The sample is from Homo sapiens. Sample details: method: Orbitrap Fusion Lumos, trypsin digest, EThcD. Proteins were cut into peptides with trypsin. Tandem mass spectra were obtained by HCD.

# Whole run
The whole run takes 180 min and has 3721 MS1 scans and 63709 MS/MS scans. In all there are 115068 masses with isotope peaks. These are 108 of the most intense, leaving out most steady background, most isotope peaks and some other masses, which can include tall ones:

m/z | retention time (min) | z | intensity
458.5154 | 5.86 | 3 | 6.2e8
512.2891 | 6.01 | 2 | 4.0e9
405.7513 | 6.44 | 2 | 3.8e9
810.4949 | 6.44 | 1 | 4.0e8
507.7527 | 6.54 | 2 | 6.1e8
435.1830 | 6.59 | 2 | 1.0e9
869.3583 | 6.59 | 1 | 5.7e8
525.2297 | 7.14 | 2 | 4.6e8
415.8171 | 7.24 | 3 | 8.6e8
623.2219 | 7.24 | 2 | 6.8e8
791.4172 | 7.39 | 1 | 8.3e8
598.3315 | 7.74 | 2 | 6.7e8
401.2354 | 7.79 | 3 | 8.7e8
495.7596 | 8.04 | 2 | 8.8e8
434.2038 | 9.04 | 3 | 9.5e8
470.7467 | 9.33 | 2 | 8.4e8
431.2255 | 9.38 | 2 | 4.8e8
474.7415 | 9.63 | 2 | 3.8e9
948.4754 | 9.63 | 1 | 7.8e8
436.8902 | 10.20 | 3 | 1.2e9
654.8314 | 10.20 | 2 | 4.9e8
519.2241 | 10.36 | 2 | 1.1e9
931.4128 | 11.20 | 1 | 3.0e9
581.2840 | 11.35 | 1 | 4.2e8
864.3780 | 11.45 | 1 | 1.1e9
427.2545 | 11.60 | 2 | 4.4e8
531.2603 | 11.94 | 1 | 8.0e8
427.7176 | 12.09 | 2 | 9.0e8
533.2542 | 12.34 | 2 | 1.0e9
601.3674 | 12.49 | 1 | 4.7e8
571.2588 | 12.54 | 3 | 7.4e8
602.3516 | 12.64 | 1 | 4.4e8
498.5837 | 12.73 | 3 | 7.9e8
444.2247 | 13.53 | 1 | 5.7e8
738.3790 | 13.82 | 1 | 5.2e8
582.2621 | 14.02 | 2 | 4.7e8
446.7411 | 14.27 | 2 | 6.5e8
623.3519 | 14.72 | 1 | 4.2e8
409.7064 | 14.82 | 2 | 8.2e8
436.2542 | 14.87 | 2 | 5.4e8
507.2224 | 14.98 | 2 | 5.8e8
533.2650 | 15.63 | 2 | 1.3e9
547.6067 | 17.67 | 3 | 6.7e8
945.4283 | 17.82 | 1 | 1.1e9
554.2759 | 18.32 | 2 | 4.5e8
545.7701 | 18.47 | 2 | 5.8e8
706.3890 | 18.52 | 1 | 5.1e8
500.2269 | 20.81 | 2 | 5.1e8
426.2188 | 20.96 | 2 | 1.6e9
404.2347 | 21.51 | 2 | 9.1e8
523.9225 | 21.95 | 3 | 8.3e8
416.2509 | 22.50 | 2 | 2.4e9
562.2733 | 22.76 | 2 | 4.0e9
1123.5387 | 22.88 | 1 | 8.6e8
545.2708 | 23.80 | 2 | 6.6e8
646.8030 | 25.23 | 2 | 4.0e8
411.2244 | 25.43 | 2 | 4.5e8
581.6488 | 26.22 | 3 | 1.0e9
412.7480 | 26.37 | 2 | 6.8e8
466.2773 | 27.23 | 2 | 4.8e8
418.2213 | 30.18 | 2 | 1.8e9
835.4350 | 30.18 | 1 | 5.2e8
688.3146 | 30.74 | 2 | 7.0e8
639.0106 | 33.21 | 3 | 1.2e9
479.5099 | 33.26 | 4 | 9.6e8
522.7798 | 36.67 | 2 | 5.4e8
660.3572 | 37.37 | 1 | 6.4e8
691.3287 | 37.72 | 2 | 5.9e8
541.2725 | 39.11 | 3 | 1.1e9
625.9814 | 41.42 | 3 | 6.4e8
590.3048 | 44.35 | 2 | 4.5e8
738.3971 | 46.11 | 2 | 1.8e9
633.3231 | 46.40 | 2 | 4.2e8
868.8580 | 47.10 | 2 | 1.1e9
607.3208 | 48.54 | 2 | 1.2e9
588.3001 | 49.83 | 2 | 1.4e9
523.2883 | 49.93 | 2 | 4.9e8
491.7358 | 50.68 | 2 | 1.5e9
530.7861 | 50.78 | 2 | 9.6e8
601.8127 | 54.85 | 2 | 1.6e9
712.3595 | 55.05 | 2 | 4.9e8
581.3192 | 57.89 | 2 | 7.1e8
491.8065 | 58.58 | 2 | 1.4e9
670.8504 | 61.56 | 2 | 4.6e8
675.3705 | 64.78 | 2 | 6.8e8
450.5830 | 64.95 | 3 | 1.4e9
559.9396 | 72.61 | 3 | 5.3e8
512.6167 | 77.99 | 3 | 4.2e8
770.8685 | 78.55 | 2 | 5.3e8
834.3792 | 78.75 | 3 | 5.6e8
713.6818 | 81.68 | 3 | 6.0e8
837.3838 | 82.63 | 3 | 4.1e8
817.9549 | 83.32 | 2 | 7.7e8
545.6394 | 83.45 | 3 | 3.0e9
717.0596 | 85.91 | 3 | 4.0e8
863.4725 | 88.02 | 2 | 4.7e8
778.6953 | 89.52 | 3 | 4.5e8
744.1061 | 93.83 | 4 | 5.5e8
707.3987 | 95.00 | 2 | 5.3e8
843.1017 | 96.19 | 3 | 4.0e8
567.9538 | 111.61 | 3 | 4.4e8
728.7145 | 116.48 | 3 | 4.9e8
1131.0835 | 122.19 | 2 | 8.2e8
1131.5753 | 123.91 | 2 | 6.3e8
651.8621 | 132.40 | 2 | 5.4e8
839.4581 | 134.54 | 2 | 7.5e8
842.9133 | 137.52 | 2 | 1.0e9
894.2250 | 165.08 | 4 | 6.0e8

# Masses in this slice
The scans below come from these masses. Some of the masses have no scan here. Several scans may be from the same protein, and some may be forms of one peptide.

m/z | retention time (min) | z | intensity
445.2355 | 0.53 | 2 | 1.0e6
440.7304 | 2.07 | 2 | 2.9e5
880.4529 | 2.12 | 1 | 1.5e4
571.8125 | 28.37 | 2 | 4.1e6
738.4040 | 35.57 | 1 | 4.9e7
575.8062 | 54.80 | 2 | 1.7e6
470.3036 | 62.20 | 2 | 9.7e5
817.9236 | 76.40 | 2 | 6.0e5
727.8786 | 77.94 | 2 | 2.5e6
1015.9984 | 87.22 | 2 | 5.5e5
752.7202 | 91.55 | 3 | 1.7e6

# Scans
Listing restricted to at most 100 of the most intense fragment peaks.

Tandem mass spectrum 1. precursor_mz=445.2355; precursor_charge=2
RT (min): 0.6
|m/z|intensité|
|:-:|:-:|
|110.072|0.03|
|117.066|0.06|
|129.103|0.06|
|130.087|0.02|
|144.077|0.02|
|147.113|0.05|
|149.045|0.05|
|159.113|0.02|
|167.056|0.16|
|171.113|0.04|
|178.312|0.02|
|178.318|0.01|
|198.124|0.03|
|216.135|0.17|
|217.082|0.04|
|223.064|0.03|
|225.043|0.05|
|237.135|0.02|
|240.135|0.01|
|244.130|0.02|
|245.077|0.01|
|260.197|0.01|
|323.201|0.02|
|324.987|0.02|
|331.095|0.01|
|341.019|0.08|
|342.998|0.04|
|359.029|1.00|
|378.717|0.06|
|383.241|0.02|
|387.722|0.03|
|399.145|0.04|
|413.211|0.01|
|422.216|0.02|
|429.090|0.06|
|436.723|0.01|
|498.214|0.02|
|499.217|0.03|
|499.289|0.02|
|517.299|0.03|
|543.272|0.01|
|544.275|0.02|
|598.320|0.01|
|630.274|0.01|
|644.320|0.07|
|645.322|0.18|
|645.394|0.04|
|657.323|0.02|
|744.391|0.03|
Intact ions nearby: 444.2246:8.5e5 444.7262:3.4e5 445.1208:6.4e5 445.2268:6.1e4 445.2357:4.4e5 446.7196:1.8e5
Plausible peptides:
* DEKEQIK	probable, 90%
From: Keratin, type II cuticular Hb4 (KRT84, Q9NSB2) (or a close relative), a common contaminant
Annotation:
147.113 → y1
260.197 → y2
517.299 → y4
645.394 → y5
323.201 → y5(2+)
387.722 → y6(2+)
245.077 → b2
630.274 → b5
129.103 → y1-H2O
130.087 → y1-NH3
499.289 → y4-H2O
378.717 → y6-H2O(2+)
217.082 → a2
436.723 → prec-NH3(2+)

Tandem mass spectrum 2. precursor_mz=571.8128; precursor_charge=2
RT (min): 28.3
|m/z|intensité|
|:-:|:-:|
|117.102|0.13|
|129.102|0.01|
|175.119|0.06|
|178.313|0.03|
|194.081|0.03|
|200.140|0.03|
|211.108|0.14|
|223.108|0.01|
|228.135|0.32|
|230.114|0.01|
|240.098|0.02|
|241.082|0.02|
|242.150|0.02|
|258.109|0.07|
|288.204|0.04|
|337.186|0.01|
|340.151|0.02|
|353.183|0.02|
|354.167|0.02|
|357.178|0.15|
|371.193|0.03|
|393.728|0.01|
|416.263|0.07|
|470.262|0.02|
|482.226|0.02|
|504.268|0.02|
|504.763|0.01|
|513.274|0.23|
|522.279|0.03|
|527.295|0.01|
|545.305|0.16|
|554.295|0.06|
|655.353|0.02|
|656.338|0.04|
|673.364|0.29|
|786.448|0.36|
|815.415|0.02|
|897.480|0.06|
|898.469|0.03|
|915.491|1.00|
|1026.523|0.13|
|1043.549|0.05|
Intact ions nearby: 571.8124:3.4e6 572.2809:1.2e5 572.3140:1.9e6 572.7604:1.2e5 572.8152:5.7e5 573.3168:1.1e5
Plausible peptides:
* VQELQEQLR	secure, 99%
From: Apolipoprotein A-V (APOA5, Q6Q788)
Annotation:
175.119 → y1
288.204 → y2
416.263 → y3
545.305 → y4
673.364 → y5
337.186 → y5(2+)
786.448 → y6
393.728 → y6(2+)
915.491 → y7
1043.549 → y8
522.279 → y8(2+)
228.135 → b2
357.178 → b3
470.262 → b4
527.295 → y4-H2O
655.353 → y5-H2O
656.338 → y5-NH3
897.480 → y7-H2O
898.469 → y7-NH3
1026.523 → y8-NH3
513.274 → y8-H2O(2+)
211.108 → b2-NH3
340.151 → b3-NH3
200.140 → a2
230.114 → int. QE-CO
240.098 → int. QE-H2O
242.150 → int. LQ
258.109 → int. QE
353.183 → int. QEL-H2O
371.193 → int. QEL

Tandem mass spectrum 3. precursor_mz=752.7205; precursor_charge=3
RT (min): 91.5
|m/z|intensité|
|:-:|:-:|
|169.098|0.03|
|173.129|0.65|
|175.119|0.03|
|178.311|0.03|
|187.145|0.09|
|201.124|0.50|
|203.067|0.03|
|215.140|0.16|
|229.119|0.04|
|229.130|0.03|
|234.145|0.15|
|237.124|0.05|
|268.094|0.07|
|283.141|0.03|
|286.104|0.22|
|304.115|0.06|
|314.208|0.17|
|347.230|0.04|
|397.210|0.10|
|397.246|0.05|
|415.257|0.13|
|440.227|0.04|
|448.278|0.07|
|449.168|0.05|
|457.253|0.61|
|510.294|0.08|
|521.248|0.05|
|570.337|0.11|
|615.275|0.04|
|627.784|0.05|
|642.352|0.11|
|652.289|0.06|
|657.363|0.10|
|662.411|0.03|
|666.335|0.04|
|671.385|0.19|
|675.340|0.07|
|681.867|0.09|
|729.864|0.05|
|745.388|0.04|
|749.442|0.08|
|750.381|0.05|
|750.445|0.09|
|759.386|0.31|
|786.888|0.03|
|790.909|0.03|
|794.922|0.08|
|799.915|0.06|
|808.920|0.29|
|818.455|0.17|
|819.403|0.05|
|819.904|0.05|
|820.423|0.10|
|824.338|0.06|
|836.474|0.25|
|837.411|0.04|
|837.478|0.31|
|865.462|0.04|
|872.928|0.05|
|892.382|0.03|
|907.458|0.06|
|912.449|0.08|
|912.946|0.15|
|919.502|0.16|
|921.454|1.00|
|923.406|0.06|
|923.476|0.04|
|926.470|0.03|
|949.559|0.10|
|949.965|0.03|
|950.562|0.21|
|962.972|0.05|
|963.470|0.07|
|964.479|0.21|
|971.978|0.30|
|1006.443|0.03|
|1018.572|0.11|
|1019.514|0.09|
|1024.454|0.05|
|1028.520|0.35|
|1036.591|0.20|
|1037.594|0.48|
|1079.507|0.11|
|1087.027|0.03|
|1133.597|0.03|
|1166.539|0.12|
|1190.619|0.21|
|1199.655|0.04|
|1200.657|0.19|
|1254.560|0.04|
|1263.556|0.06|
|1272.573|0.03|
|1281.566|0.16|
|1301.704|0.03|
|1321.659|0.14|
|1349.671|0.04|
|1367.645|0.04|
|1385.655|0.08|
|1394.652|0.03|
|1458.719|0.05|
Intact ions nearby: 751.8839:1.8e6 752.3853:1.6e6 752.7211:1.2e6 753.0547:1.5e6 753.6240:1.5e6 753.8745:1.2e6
Plausible peptides:
* TVLTPATNHMGN[+0.9840]VTFTIPANR	secure, 99%
From: Complement C3 (C3, P01024)
Annotation:
175.119 → y1
457.253 → y4
229.130 → y4(2+)
570.337 → y5
671.385 → y6
818.455 → y7
919.502 → y8
1018.572 → y9
1133.597 → y10
1190.619 → y11
1321.659 → y12
1458.719 → y13
729.864 → y13(2+)
786.888 → y14(2+)
837.411 → y15(2+)
872.928 → y16(2+)
921.454 → y17(2+)
971.978 → y18(2+)
1028.520 → y19(2+)
201.124 → b2
314.208 → b3
415.257 → b4
440.227 → y4-NH3
912.449 → y17-H2O(2+)
912.946 → y17-NH3(2+)
962.972 → y18-H2O(2+)
963.470 → y18-NH3(2+)
1019.514 → y19-H2O(2+)
397.246 → b4-H2O
173.129 → a2
169.098 → int. PA
187.145 → int. LT-CO
215.140 → int. LT
283.141 → int. PAN
521.248 → int. PATNH
652.289 → int. PATNHM

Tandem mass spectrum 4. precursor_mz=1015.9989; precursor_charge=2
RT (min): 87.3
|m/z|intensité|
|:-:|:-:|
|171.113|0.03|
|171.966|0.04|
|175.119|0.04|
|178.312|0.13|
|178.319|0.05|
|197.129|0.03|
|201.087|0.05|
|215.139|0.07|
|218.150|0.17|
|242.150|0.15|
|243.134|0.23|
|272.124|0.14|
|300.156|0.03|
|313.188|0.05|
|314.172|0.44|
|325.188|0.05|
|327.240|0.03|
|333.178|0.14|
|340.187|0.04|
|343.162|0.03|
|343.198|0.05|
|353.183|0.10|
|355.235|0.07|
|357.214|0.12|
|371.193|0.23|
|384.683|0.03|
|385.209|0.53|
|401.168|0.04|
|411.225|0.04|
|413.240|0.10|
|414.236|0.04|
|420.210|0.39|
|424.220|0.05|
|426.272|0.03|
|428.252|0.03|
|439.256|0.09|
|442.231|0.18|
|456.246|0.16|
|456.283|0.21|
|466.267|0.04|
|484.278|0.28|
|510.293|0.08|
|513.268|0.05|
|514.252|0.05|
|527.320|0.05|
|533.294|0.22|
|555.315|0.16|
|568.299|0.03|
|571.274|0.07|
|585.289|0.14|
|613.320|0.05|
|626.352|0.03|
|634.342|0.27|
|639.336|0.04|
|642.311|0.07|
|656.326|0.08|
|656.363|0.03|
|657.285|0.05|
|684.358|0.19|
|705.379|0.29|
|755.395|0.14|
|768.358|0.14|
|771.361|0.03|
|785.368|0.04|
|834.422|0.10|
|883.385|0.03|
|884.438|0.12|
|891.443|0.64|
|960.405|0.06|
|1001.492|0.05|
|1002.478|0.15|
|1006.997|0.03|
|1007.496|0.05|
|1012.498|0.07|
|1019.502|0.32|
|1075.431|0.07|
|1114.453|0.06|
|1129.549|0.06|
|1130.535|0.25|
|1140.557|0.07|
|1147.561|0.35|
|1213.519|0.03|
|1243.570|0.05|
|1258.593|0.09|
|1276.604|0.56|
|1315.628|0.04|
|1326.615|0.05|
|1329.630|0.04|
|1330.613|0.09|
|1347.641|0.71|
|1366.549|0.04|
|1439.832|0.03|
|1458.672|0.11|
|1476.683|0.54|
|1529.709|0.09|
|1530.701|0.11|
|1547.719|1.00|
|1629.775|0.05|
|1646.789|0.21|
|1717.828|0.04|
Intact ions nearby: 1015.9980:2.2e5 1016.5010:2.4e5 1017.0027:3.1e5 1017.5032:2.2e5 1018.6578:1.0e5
Plausible peptides:
* LEAAVAEAEQQGEATLSDAK	secure, 99%
From: Keratin, type II cuticular Hb4 (KRT84, Q9NSB2) (or a close relative), a common contaminant
Annotation:
218.150 → y2
333.178 → y3
420.210 → y4
533.294 → y5
634.342 → y6
705.379 → y7
834.422 → y8
891.443 → y9
1019.502 → y10
1147.561 → y11
1276.604 → y12
1347.641 → y13
1476.683 → y14
1547.719 → y15
1646.789 → y16
1717.828 → y17
243.134 → b2
314.172 → b3
385.209 → b4
484.278 → b5
555.315 → b6
684.358 → b7
755.395 → b8
884.438 → b9
1012.498 → b10
1140.557 → b11
1326.615 → b13
1001.492 → y10-H2O
1002.478 → y10-NH3
1129.549 → y11-H2O
1130.535 → y11-NH3
1258.593 → y12-H2O
1329.630 → y13-H2O
1330.613 → y13-NH3
1458.672 → y14-H2O
1529.709 → y15-H2O
1530.701 → y15-NH3
1629.775 → y16-NH3
466.267 → b5-H2O
215.139 → a2
357.214 → a4
456.283 → a5
527.320 → a6
656.363 → a7
1006.997 → prec-H2O(2+)
171.113 → int. AV
201.087 → int. EA
242.150 → int. AAV
272.124 → int. EAA
300.156 → int. VAE
313.188 → int. AAVA
371.193 → int. EAAV
401.168 → int. AEAE
1007.496 → prec-H2O(2+)+i

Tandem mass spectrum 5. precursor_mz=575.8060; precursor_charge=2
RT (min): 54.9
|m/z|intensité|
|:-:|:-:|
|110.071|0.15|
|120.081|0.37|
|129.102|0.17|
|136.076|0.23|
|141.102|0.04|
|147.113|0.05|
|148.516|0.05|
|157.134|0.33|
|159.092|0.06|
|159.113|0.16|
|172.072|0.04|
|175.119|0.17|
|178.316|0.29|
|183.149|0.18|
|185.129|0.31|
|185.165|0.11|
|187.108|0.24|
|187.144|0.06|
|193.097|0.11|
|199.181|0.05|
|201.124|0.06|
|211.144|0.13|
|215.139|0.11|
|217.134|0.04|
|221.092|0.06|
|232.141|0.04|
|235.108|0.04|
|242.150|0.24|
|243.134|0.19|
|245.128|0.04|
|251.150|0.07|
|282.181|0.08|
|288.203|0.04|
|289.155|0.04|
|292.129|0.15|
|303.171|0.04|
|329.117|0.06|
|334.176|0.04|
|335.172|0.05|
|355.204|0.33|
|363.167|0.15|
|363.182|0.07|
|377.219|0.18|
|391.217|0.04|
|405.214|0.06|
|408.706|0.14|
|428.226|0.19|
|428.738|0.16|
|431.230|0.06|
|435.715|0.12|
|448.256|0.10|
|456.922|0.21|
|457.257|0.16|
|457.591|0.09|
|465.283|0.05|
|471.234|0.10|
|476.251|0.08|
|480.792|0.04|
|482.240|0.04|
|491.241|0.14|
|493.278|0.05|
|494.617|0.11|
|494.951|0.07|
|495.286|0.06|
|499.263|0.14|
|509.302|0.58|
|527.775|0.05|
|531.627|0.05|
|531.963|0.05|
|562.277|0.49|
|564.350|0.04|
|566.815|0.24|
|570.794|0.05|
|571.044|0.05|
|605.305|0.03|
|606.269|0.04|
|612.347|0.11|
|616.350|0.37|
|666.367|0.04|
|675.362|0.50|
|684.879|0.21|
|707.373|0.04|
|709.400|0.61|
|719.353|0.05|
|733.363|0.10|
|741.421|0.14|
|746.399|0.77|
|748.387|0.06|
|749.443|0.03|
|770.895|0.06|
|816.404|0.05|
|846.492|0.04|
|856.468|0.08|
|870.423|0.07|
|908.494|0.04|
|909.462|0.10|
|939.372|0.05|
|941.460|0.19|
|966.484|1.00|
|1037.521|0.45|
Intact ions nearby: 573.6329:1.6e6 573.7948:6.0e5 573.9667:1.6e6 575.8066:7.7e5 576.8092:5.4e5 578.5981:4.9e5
Plausible peptides:
* IAGYALAQMGR	secure, 99%
From: Complement C3 (C3, P01024)
Annotation:
175.119 → y1
232.141 → y2
363.182 → y3
491.241 → y4
562.277 → y5
675.362 → y6
746.399 → y7
909.462 → y8
966.484 → y9
1037.521 → y10
185.129 → b2
242.150 → b3
405.214 → b4
476.251 → b5
157.134 → a2
377.219 → a4
448.256 → a5
292.129 → int. AGY
363.167 → int. AGYA
136.076 → immonium Y

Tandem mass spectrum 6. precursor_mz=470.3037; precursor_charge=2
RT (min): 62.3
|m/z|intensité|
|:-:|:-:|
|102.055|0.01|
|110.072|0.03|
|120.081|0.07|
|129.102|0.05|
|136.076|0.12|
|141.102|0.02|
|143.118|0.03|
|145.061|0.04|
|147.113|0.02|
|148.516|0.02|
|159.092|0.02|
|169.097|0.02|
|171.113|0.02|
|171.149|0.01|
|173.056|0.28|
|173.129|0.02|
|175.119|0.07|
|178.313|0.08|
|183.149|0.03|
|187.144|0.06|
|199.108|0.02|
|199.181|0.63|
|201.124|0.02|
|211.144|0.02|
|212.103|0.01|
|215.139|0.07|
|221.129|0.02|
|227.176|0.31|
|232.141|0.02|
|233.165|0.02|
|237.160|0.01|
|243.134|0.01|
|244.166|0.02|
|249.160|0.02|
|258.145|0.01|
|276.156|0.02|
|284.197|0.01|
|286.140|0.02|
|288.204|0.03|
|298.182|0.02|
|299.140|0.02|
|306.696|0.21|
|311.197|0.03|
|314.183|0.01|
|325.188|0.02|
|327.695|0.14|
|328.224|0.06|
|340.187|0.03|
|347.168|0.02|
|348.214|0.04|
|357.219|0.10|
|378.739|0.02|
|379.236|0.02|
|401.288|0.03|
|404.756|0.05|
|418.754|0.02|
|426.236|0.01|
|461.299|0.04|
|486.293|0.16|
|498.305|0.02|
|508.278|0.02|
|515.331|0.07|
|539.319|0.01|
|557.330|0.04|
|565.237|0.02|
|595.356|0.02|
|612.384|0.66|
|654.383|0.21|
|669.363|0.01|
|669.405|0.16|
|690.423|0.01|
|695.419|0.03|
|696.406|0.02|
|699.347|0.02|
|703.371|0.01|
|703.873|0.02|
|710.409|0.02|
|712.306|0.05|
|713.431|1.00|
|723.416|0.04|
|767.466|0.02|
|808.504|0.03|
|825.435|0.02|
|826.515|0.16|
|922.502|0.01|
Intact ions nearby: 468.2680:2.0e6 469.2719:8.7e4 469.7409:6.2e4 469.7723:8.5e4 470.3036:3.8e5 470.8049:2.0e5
Plausible peptides:
* IITPNILR	secure, 99%
From: Complement C3 (C3, P01024)
Annotation:
175.119 → y1
288.204 → y2
401.288 → y3
515.331 → y4
612.384 → y5
306.696 → y5(2+)
713.431 → y6
357.219 → y6(2+)
826.515 → y7
227.176 → b2
328.224 → b3
539.319 → b5
498.305 → y4-NH3
595.356 → y5-NH3
298.182 → y5-NH3(2+)
695.419 → y6-H2O
696.406 → y6-NH3
348.214 → y6-H2O(2+)
808.504 → y7-H2O
404.756 → y7-H2O(2+)
199.181 → a2
461.299 → prec-H2O(2+)
171.113 → int. TP-CO
187.144 → int. IT-CO
199.108 → int. TP
212.103 → int. PN
215.139 → int. IT
325.188 → int. PNI
426.236 → int. ITPN

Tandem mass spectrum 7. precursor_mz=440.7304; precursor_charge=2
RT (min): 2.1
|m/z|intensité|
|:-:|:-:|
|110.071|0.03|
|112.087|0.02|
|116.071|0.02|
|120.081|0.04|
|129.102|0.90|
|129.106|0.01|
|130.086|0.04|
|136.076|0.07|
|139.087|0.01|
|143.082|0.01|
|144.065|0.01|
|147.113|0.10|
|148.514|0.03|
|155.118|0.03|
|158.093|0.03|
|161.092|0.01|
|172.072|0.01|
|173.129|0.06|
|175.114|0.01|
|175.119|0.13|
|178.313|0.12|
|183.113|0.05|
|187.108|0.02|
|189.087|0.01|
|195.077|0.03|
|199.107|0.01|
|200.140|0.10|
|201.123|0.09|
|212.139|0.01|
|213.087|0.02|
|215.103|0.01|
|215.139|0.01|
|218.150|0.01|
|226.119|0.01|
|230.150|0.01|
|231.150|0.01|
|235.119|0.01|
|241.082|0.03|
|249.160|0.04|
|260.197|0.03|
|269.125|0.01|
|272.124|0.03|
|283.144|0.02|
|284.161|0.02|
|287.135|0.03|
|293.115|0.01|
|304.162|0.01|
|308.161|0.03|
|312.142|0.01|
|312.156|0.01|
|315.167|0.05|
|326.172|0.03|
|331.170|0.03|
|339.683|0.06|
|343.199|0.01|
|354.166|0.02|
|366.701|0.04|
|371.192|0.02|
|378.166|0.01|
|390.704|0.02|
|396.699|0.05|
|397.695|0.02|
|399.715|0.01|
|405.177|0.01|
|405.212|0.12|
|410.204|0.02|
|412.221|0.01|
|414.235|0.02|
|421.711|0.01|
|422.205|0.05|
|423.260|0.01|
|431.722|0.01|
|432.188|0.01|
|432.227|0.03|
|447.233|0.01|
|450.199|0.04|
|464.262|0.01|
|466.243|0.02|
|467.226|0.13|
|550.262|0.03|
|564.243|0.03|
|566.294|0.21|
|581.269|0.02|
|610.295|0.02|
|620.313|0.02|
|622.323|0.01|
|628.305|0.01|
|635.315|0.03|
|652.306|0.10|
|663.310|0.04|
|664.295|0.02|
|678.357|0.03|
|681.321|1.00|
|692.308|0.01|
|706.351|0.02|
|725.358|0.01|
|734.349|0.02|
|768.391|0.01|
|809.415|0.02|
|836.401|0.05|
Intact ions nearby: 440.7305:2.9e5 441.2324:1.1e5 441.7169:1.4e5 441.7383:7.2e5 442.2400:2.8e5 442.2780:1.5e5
Plausible peptides:
* AKDVYER	secure, 99%
From: Podocalyxin (PODXL, O00592)
Annotation:
175.119 → y1
304.162 → y2
467.226 → y3
566.294 → y4
681.321 → y5
809.415 → y6
405.212 → y6(2+)
200.140 → b2
315.167 → b3
414.235 → b4
158.093 → y1-NH3
287.135 → y2-NH3
450.199 → y3-NH3
663.310 → y5-H2O
664.295 → y5-NH3
396.699 → y6-NH3(2+)
183.113 → b2-NH3
199.107 → b4-NH3(2+)
431.722 → prec-H2O(2+)
187.108 → int. DV-CO
215.103 → int. DV
293.115 → int. YE
343.199 → int. KDV
378.166 → int. DVY
112.087 → immonium R-NH3
136.076 → immonium Y

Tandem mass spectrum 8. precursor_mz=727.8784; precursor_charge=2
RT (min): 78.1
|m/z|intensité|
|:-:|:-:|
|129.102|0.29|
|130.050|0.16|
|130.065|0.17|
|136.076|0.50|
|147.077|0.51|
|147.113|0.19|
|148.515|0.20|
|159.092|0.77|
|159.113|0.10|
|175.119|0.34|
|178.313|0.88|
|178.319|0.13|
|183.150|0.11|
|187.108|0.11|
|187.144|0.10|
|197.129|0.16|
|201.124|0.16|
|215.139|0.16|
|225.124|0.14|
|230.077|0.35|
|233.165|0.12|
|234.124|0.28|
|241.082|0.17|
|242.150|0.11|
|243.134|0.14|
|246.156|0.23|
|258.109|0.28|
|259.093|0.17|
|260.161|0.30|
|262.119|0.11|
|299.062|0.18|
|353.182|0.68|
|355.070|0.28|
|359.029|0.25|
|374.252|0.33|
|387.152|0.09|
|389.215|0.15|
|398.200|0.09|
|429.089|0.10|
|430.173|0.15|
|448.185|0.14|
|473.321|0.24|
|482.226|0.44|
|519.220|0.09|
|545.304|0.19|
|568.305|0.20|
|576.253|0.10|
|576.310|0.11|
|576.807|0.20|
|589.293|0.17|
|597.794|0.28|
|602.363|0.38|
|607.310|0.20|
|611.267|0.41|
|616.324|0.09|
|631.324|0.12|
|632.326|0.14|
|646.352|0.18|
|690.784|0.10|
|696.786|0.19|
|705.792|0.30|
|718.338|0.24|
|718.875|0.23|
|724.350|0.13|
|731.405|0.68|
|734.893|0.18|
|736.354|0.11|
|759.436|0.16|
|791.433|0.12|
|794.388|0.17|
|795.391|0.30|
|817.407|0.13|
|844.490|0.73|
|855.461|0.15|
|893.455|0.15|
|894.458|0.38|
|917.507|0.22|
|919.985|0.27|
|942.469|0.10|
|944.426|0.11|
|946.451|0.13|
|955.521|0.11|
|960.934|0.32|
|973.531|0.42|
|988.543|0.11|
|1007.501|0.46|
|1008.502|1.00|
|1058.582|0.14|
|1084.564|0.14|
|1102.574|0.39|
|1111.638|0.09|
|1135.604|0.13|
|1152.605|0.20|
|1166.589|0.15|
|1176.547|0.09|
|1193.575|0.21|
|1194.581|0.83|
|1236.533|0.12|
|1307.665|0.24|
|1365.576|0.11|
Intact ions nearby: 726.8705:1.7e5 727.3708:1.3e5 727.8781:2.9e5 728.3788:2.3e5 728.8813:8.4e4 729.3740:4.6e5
Plausible peptides:
* [-17.0265]-QLQEELEEVKAR	secure, 99%
From: Apolipoprotein A-V (APOA5, Q6Q788)
Annotation:
175.119 → y1
246.156 → y2
374.252 → y3
473.321 → y4
602.363 → y5
731.405 → y6
844.490 → y7
973.531 → y8
1102.574 → y9
225.124 → b2
353.182 → b3
482.226 → b4
611.267 → b5
724.350 → b6
955.521 → y8-H2O
1084.564 → y9-H2O
607.310 → y10-NH3(2+)
197.129 → a2
718.875 → prec-H2O(2+)
387.152 → int. QEE

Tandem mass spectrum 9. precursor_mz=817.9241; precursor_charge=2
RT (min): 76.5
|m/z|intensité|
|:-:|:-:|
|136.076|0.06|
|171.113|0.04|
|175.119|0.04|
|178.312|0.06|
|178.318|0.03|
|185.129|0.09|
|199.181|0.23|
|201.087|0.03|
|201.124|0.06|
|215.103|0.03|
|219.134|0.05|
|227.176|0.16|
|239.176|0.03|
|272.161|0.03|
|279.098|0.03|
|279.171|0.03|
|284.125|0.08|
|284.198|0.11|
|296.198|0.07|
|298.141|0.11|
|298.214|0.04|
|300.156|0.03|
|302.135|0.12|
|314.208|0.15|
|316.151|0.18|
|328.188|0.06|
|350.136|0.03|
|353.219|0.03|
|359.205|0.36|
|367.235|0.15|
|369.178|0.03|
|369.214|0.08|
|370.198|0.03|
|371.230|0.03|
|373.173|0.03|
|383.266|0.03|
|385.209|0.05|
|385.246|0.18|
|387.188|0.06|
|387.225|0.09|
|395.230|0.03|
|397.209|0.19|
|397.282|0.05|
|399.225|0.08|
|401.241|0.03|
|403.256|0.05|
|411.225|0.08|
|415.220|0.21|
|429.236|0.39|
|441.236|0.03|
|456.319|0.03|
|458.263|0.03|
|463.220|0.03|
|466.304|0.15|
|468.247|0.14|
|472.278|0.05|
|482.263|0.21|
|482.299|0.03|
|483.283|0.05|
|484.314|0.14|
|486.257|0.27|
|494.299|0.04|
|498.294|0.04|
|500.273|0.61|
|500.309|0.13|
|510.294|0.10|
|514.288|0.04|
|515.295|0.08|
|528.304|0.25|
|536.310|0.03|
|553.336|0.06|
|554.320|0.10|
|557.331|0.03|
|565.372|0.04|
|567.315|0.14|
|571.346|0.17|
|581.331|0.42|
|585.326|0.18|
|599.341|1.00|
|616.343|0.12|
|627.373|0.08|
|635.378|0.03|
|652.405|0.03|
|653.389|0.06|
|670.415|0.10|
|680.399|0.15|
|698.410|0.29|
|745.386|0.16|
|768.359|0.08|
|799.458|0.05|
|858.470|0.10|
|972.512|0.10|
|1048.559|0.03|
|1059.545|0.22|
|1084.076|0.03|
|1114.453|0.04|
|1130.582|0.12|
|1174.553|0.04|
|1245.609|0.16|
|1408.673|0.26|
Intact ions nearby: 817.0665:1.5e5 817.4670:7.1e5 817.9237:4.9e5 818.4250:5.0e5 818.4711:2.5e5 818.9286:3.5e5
Plausible peptides:
* LIYDASNLETGVPSR	secure, 99%
From: Immunoglobulin kappa variable 1-33 (IGKV1-33, P01594)
Annotation:
175.119 → y1
359.205 → y3
515.295 → y5
616.343 → y6
745.386 → y7
858.470 → y8
972.512 → y9
1059.545 → y10
1130.582 → y11
1245.609 → y12
1408.673 → y13
227.176 → b2
199.181 → a2
136.076 → immonium Y

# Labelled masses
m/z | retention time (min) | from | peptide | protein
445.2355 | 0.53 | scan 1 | DEKEQIK | KRT84 (or a close relative), a contaminant
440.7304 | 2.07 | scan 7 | AKDVYER | PODXL
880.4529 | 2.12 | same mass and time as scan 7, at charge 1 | AKDVYER | PODXL
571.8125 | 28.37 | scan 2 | VQELQEQLR | APOA5
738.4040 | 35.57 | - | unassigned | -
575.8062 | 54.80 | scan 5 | IAGYALAQMGR | C3
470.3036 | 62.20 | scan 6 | IITPNILR | C3
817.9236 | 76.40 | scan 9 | LIYDASNLETGVPSR | IGKV1-33
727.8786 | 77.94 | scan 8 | [-17.0265]-QLQEELEEVKAR | APOA5
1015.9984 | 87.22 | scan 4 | LEAAVAEAEQQGEATLSDAK | KRT84 (or a close relative), a contaminant
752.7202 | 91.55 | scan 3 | TVLTPATNHMGN[+0.9840]VTFTIPANR | C3

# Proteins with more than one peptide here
- Scans 1 and 4: 2 peptides of Keratin, type II cuticular Hb4 (KRT84, Q9NSB2), a common contaminant. These scans cover residues 164-170 and 405-424 of its 600 residues. 1 of the peptides could also come from a close relative.
- Scans 2 and 8: 2 peptides of Apolipoprotein A-V (APOA5, Q6Q788). These scans cover residues 95-106 and 144-152 of its 366 residues.
- Scans 3, 5 and 6: 3 peptides of Complement C3 (C3, P01024). These scans cover residues 28-35, 74-94 and 1191-1201 of its 1663 residues.